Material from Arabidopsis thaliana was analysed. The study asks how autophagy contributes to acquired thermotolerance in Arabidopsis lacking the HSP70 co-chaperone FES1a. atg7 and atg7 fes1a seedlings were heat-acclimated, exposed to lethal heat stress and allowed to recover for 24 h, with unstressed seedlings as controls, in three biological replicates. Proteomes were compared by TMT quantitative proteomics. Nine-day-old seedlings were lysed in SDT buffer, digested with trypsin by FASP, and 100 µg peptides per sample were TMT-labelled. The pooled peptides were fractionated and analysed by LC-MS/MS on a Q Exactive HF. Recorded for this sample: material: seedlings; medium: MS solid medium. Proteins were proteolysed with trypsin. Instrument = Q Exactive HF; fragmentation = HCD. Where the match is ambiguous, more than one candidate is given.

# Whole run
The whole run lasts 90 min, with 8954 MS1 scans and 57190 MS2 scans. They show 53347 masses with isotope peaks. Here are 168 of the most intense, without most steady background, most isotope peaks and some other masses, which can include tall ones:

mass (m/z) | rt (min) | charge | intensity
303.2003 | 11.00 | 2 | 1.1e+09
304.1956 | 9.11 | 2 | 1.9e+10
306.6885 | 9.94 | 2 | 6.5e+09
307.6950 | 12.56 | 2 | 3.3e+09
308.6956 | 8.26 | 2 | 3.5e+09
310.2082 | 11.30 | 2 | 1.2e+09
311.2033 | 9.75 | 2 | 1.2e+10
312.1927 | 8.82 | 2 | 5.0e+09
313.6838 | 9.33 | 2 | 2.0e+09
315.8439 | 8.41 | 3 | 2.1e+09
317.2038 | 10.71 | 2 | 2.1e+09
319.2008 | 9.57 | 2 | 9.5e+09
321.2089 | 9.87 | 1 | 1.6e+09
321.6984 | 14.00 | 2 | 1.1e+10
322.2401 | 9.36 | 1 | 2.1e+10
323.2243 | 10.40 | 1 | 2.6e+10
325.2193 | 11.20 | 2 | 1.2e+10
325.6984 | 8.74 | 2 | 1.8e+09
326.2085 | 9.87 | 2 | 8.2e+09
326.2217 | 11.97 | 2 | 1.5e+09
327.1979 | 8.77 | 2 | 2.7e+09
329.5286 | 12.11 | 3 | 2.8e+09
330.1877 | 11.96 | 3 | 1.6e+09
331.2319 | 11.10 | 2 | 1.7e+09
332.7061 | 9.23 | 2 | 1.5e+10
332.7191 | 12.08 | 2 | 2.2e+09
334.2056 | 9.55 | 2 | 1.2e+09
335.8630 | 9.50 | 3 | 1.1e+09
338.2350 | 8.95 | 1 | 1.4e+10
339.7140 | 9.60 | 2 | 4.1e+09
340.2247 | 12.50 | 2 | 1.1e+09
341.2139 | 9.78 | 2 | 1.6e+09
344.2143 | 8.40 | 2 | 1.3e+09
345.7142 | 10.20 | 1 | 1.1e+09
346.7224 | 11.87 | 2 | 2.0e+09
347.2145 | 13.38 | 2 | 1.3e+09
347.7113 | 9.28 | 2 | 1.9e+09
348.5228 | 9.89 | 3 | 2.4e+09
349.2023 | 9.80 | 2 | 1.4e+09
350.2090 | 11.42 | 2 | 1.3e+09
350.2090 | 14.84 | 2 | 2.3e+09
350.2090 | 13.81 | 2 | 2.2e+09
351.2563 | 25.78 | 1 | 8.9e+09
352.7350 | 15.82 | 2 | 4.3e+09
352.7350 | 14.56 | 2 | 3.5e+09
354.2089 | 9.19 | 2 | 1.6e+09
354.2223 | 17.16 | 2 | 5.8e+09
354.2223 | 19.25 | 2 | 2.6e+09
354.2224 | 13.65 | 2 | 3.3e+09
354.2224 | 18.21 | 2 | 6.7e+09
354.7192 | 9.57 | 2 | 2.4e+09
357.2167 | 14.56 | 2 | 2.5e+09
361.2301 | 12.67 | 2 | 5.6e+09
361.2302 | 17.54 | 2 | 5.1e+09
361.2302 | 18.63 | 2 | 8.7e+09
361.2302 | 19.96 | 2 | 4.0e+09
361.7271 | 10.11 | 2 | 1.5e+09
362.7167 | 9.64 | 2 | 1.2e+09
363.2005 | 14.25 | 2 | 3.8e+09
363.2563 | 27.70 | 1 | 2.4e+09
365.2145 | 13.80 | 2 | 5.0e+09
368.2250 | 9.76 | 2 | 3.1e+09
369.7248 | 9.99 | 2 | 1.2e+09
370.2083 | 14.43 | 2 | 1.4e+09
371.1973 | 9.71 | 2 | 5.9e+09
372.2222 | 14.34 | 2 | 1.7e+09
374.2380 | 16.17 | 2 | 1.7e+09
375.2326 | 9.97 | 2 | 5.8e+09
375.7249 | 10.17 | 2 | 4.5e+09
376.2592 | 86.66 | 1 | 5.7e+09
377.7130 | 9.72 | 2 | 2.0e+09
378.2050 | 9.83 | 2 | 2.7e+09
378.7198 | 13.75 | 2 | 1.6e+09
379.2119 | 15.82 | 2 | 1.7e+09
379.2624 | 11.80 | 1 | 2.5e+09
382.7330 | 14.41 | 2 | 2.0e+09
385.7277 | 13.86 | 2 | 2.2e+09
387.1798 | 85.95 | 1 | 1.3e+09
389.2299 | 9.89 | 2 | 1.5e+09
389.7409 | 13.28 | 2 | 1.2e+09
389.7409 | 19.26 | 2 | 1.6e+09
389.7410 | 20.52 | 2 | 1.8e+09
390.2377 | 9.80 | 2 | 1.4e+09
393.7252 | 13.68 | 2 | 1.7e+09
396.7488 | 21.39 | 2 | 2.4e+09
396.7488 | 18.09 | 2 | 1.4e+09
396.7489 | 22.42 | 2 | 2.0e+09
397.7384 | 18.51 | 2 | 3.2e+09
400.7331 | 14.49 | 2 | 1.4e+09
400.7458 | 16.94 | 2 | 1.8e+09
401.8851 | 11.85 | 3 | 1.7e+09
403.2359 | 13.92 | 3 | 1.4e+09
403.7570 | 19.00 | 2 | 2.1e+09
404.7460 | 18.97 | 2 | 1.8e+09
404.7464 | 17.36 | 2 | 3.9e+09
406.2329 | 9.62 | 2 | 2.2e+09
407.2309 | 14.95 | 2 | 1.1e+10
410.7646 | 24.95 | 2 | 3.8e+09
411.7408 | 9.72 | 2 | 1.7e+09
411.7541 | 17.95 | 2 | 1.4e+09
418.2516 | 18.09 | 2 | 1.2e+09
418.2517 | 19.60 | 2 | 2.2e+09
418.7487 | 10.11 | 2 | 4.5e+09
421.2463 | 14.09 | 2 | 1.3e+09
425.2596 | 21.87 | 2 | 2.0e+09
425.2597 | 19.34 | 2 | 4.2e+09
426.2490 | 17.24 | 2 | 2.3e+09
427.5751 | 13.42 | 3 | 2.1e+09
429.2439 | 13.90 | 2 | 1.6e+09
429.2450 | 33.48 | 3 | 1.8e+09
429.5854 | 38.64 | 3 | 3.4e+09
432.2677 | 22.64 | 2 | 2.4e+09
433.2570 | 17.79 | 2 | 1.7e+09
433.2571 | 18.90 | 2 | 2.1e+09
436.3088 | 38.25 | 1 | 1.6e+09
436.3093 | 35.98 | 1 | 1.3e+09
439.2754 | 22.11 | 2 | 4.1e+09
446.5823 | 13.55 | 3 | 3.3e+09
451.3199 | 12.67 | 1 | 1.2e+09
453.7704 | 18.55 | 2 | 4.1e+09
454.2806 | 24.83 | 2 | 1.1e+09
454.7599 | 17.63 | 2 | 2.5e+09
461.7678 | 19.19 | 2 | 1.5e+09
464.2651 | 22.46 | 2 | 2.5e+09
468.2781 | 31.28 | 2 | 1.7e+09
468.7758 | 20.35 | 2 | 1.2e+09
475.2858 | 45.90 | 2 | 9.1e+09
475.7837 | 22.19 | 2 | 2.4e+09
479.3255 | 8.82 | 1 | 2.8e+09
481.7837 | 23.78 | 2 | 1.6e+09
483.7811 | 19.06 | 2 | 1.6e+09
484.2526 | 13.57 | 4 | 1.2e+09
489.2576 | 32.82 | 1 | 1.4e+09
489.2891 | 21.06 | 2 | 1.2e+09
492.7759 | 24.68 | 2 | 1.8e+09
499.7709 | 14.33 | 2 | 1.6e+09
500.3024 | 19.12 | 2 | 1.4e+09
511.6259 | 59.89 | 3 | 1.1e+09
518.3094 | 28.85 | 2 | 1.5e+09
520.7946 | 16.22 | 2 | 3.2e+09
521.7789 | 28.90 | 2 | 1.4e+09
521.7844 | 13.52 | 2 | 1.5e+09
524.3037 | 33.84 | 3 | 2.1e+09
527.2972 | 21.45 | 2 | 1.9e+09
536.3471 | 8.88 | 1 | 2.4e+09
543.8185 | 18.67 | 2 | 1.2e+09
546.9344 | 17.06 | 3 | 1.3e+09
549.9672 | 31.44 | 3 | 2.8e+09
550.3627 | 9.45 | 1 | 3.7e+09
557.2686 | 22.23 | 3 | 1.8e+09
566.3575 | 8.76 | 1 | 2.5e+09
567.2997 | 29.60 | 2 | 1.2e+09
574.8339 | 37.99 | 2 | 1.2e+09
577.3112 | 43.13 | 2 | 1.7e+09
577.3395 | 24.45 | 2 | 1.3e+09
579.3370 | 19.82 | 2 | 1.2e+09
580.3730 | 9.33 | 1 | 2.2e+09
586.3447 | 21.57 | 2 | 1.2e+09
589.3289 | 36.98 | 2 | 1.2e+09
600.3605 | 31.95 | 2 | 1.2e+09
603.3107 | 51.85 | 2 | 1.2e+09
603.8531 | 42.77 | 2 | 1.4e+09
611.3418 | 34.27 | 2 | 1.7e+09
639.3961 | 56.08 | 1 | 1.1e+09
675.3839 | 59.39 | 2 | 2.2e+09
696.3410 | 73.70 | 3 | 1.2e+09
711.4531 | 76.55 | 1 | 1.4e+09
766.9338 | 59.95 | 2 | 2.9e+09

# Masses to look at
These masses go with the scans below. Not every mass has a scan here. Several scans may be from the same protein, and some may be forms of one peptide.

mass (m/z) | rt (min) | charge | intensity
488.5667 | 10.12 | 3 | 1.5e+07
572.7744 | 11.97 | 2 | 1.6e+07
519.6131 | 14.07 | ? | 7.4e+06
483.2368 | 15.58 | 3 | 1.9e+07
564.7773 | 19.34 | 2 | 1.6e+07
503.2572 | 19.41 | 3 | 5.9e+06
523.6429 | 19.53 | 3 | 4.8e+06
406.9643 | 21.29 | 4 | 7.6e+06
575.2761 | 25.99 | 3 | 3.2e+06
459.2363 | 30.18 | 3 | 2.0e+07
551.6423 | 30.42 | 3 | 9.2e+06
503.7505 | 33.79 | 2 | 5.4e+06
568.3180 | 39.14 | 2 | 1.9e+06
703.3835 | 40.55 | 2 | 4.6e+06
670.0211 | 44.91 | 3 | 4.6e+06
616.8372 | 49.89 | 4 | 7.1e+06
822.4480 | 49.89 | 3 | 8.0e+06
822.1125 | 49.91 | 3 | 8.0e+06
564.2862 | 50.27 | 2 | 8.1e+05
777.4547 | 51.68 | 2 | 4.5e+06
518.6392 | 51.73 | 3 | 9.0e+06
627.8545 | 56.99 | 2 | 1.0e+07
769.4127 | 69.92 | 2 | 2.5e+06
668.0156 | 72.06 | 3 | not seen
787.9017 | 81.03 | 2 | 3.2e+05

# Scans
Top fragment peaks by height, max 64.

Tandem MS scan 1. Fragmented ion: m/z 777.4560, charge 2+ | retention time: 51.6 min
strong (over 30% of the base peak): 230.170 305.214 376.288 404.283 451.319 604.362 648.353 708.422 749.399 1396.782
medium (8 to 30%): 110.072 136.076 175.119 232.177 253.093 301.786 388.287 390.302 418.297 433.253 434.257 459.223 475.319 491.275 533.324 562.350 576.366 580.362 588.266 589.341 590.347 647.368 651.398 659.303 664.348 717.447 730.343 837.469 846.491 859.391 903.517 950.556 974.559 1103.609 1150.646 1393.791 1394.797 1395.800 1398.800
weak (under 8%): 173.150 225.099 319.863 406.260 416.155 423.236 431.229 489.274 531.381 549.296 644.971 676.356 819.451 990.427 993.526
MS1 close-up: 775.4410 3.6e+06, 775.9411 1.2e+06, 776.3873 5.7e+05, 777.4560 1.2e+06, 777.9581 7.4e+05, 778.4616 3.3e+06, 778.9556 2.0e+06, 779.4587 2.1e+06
What each peak is: y_1 451.319; y_2 580.362; y_3 651.398; y_4 708.422; y_5 837.469; y_6 950.556; y_8 1150.646; b_1 404.283; b_2 475.319; b_3 604.362; b_4 717.447; b_5 846.491; b_6 903.517; b_7 974.559; y_2-H2O 562.350; y_5-H2O 819.451; a_1 376.288; a_3 576.366; tag ion 305.214
Putative peptide: (+304.21)-VAEIEGAEK(+304.21)
Posterior probability: 0.99

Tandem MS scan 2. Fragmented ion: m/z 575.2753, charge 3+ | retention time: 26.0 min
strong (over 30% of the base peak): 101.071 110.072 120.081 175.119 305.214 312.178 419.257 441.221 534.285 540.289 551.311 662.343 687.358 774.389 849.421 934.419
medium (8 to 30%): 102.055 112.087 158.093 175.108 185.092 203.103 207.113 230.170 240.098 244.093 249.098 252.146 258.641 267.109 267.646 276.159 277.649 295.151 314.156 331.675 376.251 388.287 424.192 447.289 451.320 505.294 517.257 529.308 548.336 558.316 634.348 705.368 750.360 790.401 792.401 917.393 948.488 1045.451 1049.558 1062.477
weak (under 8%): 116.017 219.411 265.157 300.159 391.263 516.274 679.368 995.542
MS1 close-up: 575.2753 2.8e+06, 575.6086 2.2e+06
What each peak is: y_1 175.119; y_2 312.178; y_3 441.221; y_4 540.289; y_5 687.358; y_6 774.389; y_7 934.419; y_8 1062.477; b_1 419.257; b_2 534.285; b_3 662.343; b_4 790.401; y_1-NH3 158.093; y_2-NH3 295.151; y_3-NH3 424.192; y_7-NH3 917.393; y_8-NH3 1045.451; b_2-H2O 516.274; b_2-NH3 517.257; a_1 391.263; a_3 634.348; int(DQ) 244.093; int(EH-H2O) 249.098; int(EH) 267.109; immonium Q 101.071; immonium E 102.055; immonium H 110.072; immonium R-NH3 112.087; immonium F 120.081; tag ion 305.214
Putative peptide: (+304.21)-NDQQC(+57.02)SFVEHR
Posterior probability: 0.99

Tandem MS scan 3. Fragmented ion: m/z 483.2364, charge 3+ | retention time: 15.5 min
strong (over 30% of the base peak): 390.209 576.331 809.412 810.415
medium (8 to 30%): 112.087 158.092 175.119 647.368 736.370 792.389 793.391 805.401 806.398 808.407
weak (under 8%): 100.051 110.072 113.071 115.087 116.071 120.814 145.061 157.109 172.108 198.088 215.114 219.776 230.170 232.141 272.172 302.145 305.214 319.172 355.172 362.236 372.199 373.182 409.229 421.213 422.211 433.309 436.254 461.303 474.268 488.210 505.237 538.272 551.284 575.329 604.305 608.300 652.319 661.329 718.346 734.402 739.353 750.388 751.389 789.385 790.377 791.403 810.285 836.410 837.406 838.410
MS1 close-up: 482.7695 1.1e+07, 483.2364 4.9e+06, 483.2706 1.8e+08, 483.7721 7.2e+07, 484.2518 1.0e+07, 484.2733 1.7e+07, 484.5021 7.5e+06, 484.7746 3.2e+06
What each peak is: y_1 175.119; y_2 272.172; y_3 409.229; y_4 538.272; y_5 652.319; y_6 739.353; b_1 436.254; b_2 551.284; b_3 608.300; y_1-H2O 157.109; y_1-NH3 158.092; immonium H 110.072; immonium R-NH3 112.087; tag ion 305.214
Putative peptide: (+304.21)-MDGTSNEHPR
Posterior probability: 0.90

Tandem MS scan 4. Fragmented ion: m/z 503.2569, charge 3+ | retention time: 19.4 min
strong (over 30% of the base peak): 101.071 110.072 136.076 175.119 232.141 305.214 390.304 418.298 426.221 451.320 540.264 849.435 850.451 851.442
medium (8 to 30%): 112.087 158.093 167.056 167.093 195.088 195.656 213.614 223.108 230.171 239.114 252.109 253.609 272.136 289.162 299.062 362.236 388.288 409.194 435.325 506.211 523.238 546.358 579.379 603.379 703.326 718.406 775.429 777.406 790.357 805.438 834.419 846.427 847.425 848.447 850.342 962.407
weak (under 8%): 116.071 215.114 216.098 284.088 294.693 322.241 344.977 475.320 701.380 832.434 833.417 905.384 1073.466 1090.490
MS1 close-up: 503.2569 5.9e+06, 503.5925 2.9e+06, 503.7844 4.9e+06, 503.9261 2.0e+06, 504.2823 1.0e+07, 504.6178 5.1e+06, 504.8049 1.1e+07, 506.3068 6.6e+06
What each peak is: y_1 175.119; y_2 289.162; y_3 426.221; y_3++ 213.614; y_4 540.264; y_5 703.326; y_6 790.357; y_7 905.384; y_8 962.407; b_1 418.298; b_2 546.358; b_3 603.379; b_4 718.406; b_5 805.438; y_1-NH3 158.093; y_2-NH3 272.136; y_3-NH3 409.194; y_4-NH3 523.238; b_4-NH3 701.380; a_1 390.304; int(NH) 252.109; immonium Q 101.071; immonium H 110.072; immonium R-NH3 112.087; immonium Y 136.076; tag ion 305.214
Putative peptide: (+304.21)-IQGDSYNHNR
Posterior probability: 0.99

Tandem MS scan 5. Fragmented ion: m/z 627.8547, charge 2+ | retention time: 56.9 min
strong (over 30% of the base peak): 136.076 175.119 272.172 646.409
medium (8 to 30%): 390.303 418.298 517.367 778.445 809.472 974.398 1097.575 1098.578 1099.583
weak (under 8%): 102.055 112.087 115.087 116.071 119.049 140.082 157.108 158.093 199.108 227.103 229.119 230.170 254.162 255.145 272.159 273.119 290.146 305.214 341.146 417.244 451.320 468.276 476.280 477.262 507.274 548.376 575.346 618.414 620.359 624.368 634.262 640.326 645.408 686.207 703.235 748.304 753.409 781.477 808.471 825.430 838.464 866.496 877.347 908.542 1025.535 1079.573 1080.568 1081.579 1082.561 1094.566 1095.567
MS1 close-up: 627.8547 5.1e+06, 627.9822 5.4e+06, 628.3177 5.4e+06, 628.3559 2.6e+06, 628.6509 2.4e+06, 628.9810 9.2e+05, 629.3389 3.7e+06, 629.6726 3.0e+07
What each peak is: y_1 175.119; y_2 290.146; y_6 778.445; b_2 477.262; b_3 640.326; b_4 753.409; b_5 866.496; y_1-H2O 157.108; y_1-NH3 158.093; y_2-NH3 273.119; immonium R-NH3 112.087; immonium Y 136.076; tag ion 305.214
Putative peptide: (+304.21)-GDYLIVDR
Posterior probability: 0.99

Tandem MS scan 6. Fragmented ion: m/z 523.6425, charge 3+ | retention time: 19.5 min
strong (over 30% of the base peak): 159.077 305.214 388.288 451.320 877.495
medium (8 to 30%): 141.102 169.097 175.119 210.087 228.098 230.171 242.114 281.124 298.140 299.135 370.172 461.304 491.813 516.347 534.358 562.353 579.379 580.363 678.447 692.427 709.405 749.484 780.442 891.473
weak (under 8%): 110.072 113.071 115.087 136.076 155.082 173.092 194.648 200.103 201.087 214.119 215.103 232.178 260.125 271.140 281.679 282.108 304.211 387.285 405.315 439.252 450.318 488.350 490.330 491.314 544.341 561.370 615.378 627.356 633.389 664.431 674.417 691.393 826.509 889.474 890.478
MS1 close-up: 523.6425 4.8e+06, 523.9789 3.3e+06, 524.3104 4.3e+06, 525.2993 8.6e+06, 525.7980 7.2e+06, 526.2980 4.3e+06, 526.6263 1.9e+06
What each peak is: y_1 451.320; y_2 580.363; y_3 709.405; y_4 780.442; y_5 877.495; y_5++ 439.252; b_2 159.077; b_3 260.125; b_4 692.427; y_2-H2O 562.353; y_2-H2O++ 281.679; y_3-H2O 691.393; b_3-H2O 242.114; b_4-H2O 674.417; a_4 664.431; int(PAE) 298.140; tag ion 305.214
Putative peptide: SATK(+304.21)PAEEK(+304.21)
Posterior probability: 0.99

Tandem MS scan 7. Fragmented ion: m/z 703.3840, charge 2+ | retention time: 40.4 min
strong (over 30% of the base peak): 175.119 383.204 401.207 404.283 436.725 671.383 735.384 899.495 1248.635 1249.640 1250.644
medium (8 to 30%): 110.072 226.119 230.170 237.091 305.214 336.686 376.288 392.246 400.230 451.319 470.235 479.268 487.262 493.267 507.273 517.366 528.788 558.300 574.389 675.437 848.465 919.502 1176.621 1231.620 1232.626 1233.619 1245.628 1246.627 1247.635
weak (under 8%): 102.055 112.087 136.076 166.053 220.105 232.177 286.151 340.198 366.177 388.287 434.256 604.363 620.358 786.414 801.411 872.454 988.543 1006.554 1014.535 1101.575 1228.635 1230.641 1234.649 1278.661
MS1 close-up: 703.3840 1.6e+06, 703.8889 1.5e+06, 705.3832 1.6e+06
What each peak is: y_1 175.119; y_3 400.230; y_4 487.262; y_5 558.300; y_6 671.383; y_7 786.414; y_8 899.495; b_1 392.246; b_2 507.273; b_3 620.358; b_4 735.384; b_5 848.465; b_6 919.502; y_2-NH3 286.151; y_3-NH3 383.204; y_4-NH3 470.235; immonium R-NH3 112.087; tag ion 305.214
Putative peptide: (+304.21)-SDIDIASPQR
Posterior probability: 0.99

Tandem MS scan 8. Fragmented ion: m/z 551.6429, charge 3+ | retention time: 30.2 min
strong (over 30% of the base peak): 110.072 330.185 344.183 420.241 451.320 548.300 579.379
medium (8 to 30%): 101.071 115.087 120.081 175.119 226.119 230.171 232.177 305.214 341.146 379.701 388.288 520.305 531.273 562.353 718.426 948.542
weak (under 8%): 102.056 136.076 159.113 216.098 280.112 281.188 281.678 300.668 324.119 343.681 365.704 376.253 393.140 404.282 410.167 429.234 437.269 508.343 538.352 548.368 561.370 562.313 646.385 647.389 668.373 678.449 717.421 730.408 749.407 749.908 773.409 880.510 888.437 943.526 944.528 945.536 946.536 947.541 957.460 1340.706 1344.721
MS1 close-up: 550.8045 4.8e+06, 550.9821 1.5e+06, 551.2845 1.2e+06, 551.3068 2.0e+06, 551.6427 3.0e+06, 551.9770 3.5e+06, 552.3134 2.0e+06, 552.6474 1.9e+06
What each peak is: y_1 451.320; y_2 579.379; y_3 678.449; y_5 880.510; b_1 420.241; b_2 548.300; b_4 773.409; b_5 888.437; y_2-H2O 561.370; y_2-NH3 562.353; y_2-NH3++ 281.678; b_2-NH3 531.273; b_6-H2O 957.460; a_2 520.305; int(PQD) 341.146; immonium Q 101.071; tag ion 305.214
Putative peptide: (+304.21)-DQPQDSVQK(+304.21)
Posterior probability: 0.99

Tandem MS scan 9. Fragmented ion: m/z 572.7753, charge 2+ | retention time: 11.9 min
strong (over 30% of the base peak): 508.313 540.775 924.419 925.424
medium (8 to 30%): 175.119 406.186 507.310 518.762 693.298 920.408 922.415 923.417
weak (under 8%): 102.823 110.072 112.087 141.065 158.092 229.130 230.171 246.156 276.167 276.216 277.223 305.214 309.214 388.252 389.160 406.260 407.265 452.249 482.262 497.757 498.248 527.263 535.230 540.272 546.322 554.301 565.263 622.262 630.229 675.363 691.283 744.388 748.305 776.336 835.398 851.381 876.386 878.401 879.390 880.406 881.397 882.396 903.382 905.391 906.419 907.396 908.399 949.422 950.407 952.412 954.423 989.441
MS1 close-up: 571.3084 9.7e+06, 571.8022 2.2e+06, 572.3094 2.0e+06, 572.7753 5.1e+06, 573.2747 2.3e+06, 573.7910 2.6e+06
What each peak is: y_1 175.119; y_2 246.156; y_3 406.186; y_4 535.230; y_5 622.262; y_6 693.298; b_1 452.249; y_1-NH3 158.092; y_2-NH3 229.130; y_3-NH3 389.160; b_3-CH4SO 546.322; b_4-CH4SO 675.363; b_5-CH4SO 835.398; b_6-H2O 952.412; parent-CH4SO++ 540.775; immonium R-NH3 112.087; tag ion 305.214
Putative peptide: (+304.21)-M(+15.99)ASEC(+57.02)AR
Posterior probability: 0.90

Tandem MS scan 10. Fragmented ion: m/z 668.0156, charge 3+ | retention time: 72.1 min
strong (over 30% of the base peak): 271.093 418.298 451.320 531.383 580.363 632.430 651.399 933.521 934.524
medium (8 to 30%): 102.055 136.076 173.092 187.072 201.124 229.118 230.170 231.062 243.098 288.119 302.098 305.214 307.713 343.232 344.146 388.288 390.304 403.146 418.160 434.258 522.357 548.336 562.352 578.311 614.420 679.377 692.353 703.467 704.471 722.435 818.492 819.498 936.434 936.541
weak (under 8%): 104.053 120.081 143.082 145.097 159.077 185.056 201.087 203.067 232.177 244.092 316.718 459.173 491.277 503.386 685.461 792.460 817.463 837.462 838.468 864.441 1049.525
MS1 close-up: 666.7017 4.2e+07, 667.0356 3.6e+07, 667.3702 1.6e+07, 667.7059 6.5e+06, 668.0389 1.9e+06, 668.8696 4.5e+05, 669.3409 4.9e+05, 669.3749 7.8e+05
What each peak is: b_1 434.258; b_2 491.277; b_3 578.311; b_4 692.353; b_6 936.434; b_10++ 864.441; y_2-H2O 143.082; y_6-H2O 934.524; immonium E 102.055; immonium M 104.053; tag ion 305.214
Putative peptide: (+304.21)-EGSNEDLMK(+304.21)DLAA as its M+1 isotope
Posterior probability: 0.55

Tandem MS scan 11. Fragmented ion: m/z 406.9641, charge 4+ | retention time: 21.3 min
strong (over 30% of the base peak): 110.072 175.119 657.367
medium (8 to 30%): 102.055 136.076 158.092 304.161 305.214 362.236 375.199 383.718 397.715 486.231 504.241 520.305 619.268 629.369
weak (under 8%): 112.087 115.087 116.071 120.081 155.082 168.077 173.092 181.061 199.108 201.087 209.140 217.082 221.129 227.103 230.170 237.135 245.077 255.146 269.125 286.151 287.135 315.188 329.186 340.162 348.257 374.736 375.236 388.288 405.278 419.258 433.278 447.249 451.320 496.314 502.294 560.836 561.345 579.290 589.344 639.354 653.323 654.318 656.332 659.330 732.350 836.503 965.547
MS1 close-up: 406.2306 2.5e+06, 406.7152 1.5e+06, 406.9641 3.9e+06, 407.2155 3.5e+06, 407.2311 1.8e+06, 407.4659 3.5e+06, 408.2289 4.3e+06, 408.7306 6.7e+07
What each peak is: y_1 175.119; y_2 304.161; y_3 375.199; y_4 504.241; y_5 619.268; y_6 732.350; b_1 362.236; b_2 433.278; b_3 520.305; b_4 657.367; b_4++ 329.186; b_5++ 397.715; b_6++ 447.249; y_1-NH3 158.092; y_2-H2O 286.151; y_2-NH3 287.135; y_4-H2O 486.231; b_3-H2O 502.294; b_4-H2O 639.354; a_2 405.278; a_4 629.369; int(EA-CO) 173.092; int(EA) 201.087; int(HV-CO) 209.140; int(DE-CO) 217.082; int(HV) 237.135; int(DE) 245.077; immonium E 102.055; immonium H 110.072; immonium R-NH3 112.087; tag ion 305.214
Putative peptide: (+304.21)-GASHHVLDEAER
Posterior probability: 0.99

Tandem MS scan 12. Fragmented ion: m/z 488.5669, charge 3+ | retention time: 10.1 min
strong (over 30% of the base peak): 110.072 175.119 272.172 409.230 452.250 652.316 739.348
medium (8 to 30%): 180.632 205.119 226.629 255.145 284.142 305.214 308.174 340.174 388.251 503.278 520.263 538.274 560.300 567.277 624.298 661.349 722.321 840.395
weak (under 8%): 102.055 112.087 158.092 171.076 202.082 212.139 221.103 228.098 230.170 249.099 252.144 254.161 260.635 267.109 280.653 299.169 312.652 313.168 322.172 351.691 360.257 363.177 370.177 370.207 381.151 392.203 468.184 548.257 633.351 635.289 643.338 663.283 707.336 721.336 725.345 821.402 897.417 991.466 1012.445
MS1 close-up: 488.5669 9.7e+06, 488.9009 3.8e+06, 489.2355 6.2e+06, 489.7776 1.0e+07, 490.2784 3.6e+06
Relative to scan 3, the neutral mass is about 15.99 Da heavier. Shared peaks include that scan's y_1, y_2, y_3, y_4, y_5 and y_6. Moved by the same mass: that scan's b_1 to 452.250, b_2 to 567.277, b_3 to 624.298.
What each peak is: y_1 175.119; y_2 272.172; y_3 409.230; y_3++ 205.119; y_4 538.274; y_5 652.316; y_6 739.348; y_6++ 370.177; y_7 840.395; y_8 897.417; y_9 1012.445; b_1 452.250; b_2 567.277; b_3 624.298; b_4 725.345; y_1-NH3 158.092; y_2-H2O 254.161; y_2-NH3 255.145; y_3-NH3 392.203; y_4-H2O 520.263; y_4-H2O++ 260.635; y_5-NH3 635.289; y_6-H2O 721.336; y_6-NH3 722.321; b_2-CH4SO 503.278; b_3-CH4SO 560.300; b_4-CH4SO 661.349; b_4-H2O 707.336; b_7-CH4SO 991.466; int(SN) 202.082; int(EH-H2O) 249.099; int(EH) 267.109; int(NEH) 381.151; int(SNEH) 468.184; immonium E 102.055; immonium H 110.072; immonium R-NH3 112.087; tag ion 305.214
Putative peptide: (+304.21)-M(+15.99)DGTSNEHPR
Posterior probability: 0.99

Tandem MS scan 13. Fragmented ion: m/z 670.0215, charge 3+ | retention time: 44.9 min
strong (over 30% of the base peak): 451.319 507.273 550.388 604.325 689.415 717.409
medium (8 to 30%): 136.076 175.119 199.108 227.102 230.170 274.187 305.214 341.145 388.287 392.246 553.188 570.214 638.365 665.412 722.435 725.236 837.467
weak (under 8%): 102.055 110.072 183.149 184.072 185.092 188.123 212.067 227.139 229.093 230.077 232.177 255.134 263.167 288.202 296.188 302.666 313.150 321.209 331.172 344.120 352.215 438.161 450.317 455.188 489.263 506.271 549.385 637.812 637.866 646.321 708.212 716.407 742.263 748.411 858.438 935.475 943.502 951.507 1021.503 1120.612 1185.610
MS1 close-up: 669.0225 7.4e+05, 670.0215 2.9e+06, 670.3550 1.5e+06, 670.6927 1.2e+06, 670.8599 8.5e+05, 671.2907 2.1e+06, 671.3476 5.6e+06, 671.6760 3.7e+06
What each peak is: y_1 451.319; y_2 550.388; y_3 665.412; y_4 722.435; y_5 837.467; y_6 951.507; y_9++ 646.321; b_1 392.246; b_2 507.273; b_3 604.325; b_4 717.409; b_6 943.502; y_9-NH3++ 637.812; b_2-H2O 489.263; a_4 689.415; int(PE-CO) 199.108; int(PE) 227.102; int(NN) 229.093; int(ND) 230.077; int(PEN) 341.145; int(NND) 344.120; int(PENN) 455.188; int(PENND) 570.214; immonium E 102.055; tag ion 305.214
Putative peptide: (+304.21)-SDPLPENNDGDVK(+304.21)
Posterior probability: 0.99

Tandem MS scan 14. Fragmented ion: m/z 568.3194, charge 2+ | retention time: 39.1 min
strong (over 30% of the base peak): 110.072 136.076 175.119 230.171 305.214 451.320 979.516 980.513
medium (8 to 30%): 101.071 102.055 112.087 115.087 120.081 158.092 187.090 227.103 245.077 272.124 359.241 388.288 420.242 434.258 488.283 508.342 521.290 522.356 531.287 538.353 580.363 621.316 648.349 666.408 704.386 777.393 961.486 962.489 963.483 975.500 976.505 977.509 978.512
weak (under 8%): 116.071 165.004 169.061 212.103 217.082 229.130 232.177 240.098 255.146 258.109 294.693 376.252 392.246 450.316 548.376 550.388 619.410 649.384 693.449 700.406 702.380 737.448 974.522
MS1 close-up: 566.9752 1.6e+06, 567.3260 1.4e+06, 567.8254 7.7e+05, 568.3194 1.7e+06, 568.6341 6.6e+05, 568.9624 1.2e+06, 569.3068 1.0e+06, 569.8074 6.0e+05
What each peak is: y_1 175.119; y_3 359.241; y_4 488.283; y_6 702.380; b_1 434.258; b_3 648.349; b_4 777.393; y_1-NH3 158.092; y_2-NH3 229.130; immonium E 102.055; immonium R-NH3 112.087; tag ion 305.214
Putative peptide: (+304.21)-EVDELAR
Posterior probability: 0.95

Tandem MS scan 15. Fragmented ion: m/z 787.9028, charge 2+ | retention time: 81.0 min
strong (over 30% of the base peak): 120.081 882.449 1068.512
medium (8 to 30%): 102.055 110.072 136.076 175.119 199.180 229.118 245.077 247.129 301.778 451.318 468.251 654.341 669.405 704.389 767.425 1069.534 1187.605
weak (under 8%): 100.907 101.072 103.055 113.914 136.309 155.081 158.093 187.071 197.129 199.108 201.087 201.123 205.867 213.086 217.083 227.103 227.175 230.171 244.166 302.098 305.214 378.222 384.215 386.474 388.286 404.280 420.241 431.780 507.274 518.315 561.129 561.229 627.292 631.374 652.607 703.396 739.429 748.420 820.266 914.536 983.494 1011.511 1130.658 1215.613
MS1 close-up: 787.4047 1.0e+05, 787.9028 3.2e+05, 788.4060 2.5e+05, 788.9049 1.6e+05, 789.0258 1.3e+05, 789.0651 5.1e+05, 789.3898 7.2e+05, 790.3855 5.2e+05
What each peak is: y_2 247.129; b_1 420.241; b_2 507.274; b_3 654.341; b_4 767.425; b_5 882.449; b_7 1068.512; y_2-H2O 229.118; a_4 739.429; int(EG) 187.071; int(IL-CO) 199.180; int(DE-CO) 217.083; int(IL) 227.175; int(DE) 245.077; int(DEG) 302.098; immonium E 102.055; immonium F 120.081; tag ion 305.214
Putative peptide: (+304.21)-DSFLDEGFILD
Posterior probability: 0.99

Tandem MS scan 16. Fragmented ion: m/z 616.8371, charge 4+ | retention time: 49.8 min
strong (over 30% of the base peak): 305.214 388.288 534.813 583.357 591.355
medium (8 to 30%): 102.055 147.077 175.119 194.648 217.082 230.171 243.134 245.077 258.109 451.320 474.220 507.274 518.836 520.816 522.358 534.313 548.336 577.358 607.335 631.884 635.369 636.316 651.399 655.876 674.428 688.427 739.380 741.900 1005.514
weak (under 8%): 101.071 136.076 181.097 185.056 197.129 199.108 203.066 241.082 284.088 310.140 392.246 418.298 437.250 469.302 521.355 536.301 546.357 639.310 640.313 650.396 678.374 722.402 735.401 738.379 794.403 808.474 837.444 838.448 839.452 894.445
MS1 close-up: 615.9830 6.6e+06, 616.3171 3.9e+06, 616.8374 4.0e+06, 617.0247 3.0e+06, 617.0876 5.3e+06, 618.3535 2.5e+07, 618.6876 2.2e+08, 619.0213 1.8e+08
What each peak is: y_4 808.474; b_1 392.246; b_2 507.274; b_3 636.316; b_4++ 534.813; b_5++ 591.355; b_6++ 655.876; b_8++ 741.900; b_12+++ 735.401; y_2-H2O 243.134; int(SK(+304.21)D) 635.369; int(DSSK(+304.21)) 722.402; immonium E 102.055; tag ion 305.214
Putative peptide: (+304.21)-SDEK(+304.21)IEGDSSK(+304.21)DEL
Posterior probability: 0.99
Probably mixed in: (+304.21)-SGSAADSQVVSDYVR (3+, m/z 615.65): y_1 175.119; y_3 437.250; b_3 536.301; b_4 607.335; y_5 639.310; b_5 678.374; y_6 738.379; y_7 837.444

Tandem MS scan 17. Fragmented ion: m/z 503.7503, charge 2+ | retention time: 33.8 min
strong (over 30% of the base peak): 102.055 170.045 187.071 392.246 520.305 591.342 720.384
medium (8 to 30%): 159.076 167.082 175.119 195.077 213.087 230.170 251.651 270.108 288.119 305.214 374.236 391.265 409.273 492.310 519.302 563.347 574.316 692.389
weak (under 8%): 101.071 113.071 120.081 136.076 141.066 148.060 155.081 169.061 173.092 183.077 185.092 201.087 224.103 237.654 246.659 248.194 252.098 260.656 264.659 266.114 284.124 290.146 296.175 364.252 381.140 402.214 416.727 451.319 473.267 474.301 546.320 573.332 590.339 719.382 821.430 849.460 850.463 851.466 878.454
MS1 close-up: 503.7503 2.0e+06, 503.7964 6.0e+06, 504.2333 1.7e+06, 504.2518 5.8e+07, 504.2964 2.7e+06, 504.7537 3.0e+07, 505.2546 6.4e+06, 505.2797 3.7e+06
What each peak is: no assignments
Putative peptide: unassigned

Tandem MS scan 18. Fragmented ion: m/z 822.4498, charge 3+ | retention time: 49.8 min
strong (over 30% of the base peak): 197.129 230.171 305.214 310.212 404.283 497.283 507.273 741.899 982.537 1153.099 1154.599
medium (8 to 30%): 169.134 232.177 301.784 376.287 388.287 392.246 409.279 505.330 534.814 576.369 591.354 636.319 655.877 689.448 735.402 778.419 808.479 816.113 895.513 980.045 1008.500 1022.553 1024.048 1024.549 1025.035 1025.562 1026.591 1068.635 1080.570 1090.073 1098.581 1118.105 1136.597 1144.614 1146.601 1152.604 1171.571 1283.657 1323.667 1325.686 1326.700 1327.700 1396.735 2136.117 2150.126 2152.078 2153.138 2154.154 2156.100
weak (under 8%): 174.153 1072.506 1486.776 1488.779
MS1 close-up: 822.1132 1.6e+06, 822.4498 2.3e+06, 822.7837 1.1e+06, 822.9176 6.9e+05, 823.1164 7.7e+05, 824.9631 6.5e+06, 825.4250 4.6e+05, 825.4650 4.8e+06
What each peak is: y_4 808.479; y_5 895.513; y_6 982.537; y_8 1154.599; y_10 1396.735; b_1 392.246; b_2 507.273; b_3 636.319; b_4 1068.635; b_4++ 534.814; b_5++ 591.354; b_6++ 655.877; b_8++ 741.899; y_8-H2O 1136.597; parent-H2O+++ 816.113; tag ion 305.214
Putative peptide: (+304.21)-SDEK(+304.21)IEGDSSK(+304.21)DEL as its M+1 isotope
Posterior probability: 0.99

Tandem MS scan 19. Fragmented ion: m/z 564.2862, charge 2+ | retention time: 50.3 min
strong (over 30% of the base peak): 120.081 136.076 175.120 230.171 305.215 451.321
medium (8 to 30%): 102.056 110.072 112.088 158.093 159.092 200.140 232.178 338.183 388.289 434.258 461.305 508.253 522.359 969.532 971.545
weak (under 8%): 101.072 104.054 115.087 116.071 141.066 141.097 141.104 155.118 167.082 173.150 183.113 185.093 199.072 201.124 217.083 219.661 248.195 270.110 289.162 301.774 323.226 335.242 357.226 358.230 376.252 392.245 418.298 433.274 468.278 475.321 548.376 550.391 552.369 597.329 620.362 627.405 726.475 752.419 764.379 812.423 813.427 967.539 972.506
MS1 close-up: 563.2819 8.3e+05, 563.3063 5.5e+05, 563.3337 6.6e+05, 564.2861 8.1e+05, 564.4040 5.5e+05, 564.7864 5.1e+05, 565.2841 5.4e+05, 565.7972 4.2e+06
What each peak is: no assignments
Putative peptide: not identified

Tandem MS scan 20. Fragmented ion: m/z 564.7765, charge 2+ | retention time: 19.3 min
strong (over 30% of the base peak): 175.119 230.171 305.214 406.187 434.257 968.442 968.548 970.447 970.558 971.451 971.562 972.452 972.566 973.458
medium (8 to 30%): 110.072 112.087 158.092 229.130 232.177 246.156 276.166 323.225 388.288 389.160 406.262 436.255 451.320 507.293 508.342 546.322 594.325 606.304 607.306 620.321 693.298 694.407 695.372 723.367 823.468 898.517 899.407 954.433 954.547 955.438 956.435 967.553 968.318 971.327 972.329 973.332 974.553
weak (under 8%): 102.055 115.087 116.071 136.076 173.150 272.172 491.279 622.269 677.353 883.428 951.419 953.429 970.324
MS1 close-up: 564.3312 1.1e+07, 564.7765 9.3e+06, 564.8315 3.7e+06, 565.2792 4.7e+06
Compared with scan 9, the neutral mass is about 16.00 Da lighter. The peaks in common include that scan's y_1, y_2, y_3 and y_6. Moved by the same mass: scan 9's b_1 to 436.255.
What each peak is: y_1 175.119; y_2 246.156; y_3 406.187; y_6 693.298; b_1 436.255; b_2 507.293; b_3 594.325; b_4 723.367; b_6 954.433; y_1-NH3 158.092; y_2-NH3 229.130; y_3-NH3 389.160; a_4 695.372; immonium E 102.055; immonium R-NH3 112.087; tag ion 305.214; b_6 13C 955.438
Putative peptide: (+304.21)-MASEC(+57.02)AR
Posterior probability: 0.99

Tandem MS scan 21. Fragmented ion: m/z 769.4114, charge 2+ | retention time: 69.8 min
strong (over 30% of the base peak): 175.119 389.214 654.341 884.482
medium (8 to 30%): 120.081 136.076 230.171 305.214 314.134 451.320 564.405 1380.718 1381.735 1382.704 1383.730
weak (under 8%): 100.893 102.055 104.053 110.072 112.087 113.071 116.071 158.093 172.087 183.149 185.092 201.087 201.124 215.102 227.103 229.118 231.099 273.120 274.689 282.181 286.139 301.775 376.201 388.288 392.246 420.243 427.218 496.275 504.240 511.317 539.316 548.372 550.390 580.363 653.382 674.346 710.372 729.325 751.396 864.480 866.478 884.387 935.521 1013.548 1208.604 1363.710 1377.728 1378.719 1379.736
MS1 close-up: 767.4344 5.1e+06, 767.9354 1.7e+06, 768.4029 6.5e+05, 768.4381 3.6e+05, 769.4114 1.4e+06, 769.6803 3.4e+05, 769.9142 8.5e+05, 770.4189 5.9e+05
What each peak is: y_1 175.119; y_3 389.214; y_4 504.240; y_6 674.346; y_8 884.482; b_1 392.246; b_2 539.316; b_3 654.341; b_4 751.396; b_5 864.480; b_6 935.521; b_10 1363.710; y_1-NH3 158.093; y_2-NH3 273.120; y_8-H2O 866.478; a_2 511.317; int(VD) 215.102; int(PIA) 282.181; int(AVD) 286.139; int(PIAVD) 496.275; immonium R-NH3 112.087; immonium F 120.081; tag ion 305.214
Putative peptide: (+304.21)-SFDPIAVDVDR
Posterior probability: 0.99

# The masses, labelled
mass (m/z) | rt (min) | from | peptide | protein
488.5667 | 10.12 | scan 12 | (+304.21)-M(+15.99)DGTSNEHPR | PDIL1-3
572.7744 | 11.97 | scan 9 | (+304.21)-M(+15.99)ASEC(+57.02)AR | CCT2
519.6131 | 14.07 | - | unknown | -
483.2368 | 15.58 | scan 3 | (+304.21)-MDGTSNEHPR | PDIL1-3
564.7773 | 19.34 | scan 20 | (+304.21)-MASEC(+57.02)AR | CCT2
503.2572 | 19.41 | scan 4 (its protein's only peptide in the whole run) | (+304.21)-IQGDSYNHNR | RPS2 (rests on one peptide)
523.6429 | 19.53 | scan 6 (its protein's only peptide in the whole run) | SATK(+304.21)PAEEK(+304.21) | At5g59870 (rests on one peptide)
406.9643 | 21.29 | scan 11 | (+304.21)-GASHHVLDEAER | CCT2
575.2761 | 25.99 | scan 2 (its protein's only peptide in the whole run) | (+304.21)-NDQQC(+57.02)SFVEHR | At2g19790 (rests on one peptide)
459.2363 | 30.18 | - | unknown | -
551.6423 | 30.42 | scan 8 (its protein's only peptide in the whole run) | (+304.21)-DQPQDSVQK(+304.21) | CB5-A (rests on one peptide)
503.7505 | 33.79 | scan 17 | unknown | -
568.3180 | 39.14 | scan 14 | (+304.21)-EVDELAR | CCT2
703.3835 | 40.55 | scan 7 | (+304.21)-SDIDIASPQR | PAP11
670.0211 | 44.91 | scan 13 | (+304.21)-SDPLPENNDGDVK(+304.21) | PDIL1-3
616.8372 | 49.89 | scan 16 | (+304.21)-SDEK(+304.21)IEGDSSK(+304.21)DEL | PDIL1-3
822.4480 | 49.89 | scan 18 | (+304.21)-SDEK(+304.21)IEGDSSK(+304.21)DEL as its M+1 isotope | PDIL1-3
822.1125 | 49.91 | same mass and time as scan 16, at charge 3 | (+304.21)-SDEK(+304.21)IEGDSSK(+304.21)DEL | PDIL1-3
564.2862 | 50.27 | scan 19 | unknown | -
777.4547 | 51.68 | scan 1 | (+304.21)-VAEIEGAEK(+304.21) | CCT2
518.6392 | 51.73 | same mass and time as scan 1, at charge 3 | (+304.21)-VAEIEGAEK(+304.21) | CCT2
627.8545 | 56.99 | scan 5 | (+304.21)-GDYLIVDR | PAP11
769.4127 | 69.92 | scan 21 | (+304.21)-SFDPIAVDVDR | PDIL1-3
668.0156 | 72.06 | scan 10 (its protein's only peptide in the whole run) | (+304.21)-EGSNEDLMK(+304.21)DLAA as its M+1 isotope (uncertain) | RPS2, if the peptide is right (rests on one peptide)
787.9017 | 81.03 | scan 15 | (+304.21)-DSFLDEGFILD | CCT2

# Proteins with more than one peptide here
- Scans 1, 9, 11, 14, 15 and 20: 5 peptides of T-complex protein 1 subunit beta (CCT2, Q940P8). These scans cover residues 127-133, 206-216, 259-267, 372-383 and 415-421 of its 527 residues.
- Scans 3, 12, 13, 16, 18 and 21: 4 peptides of Protein disulfide isomerase-like 1-3 (PDIL1-3, Q8VX13). These scans cover residues 428-440, 495-504, 522-532 and 566-579 of its 579 residues.
- Scans 5 and 7: 2 peptides of Probable plastid-lipid-associated protein 11, chloroplastic (PAP11, O81304). These scans cover residues 142-151 and 195-202 of its 212 residues.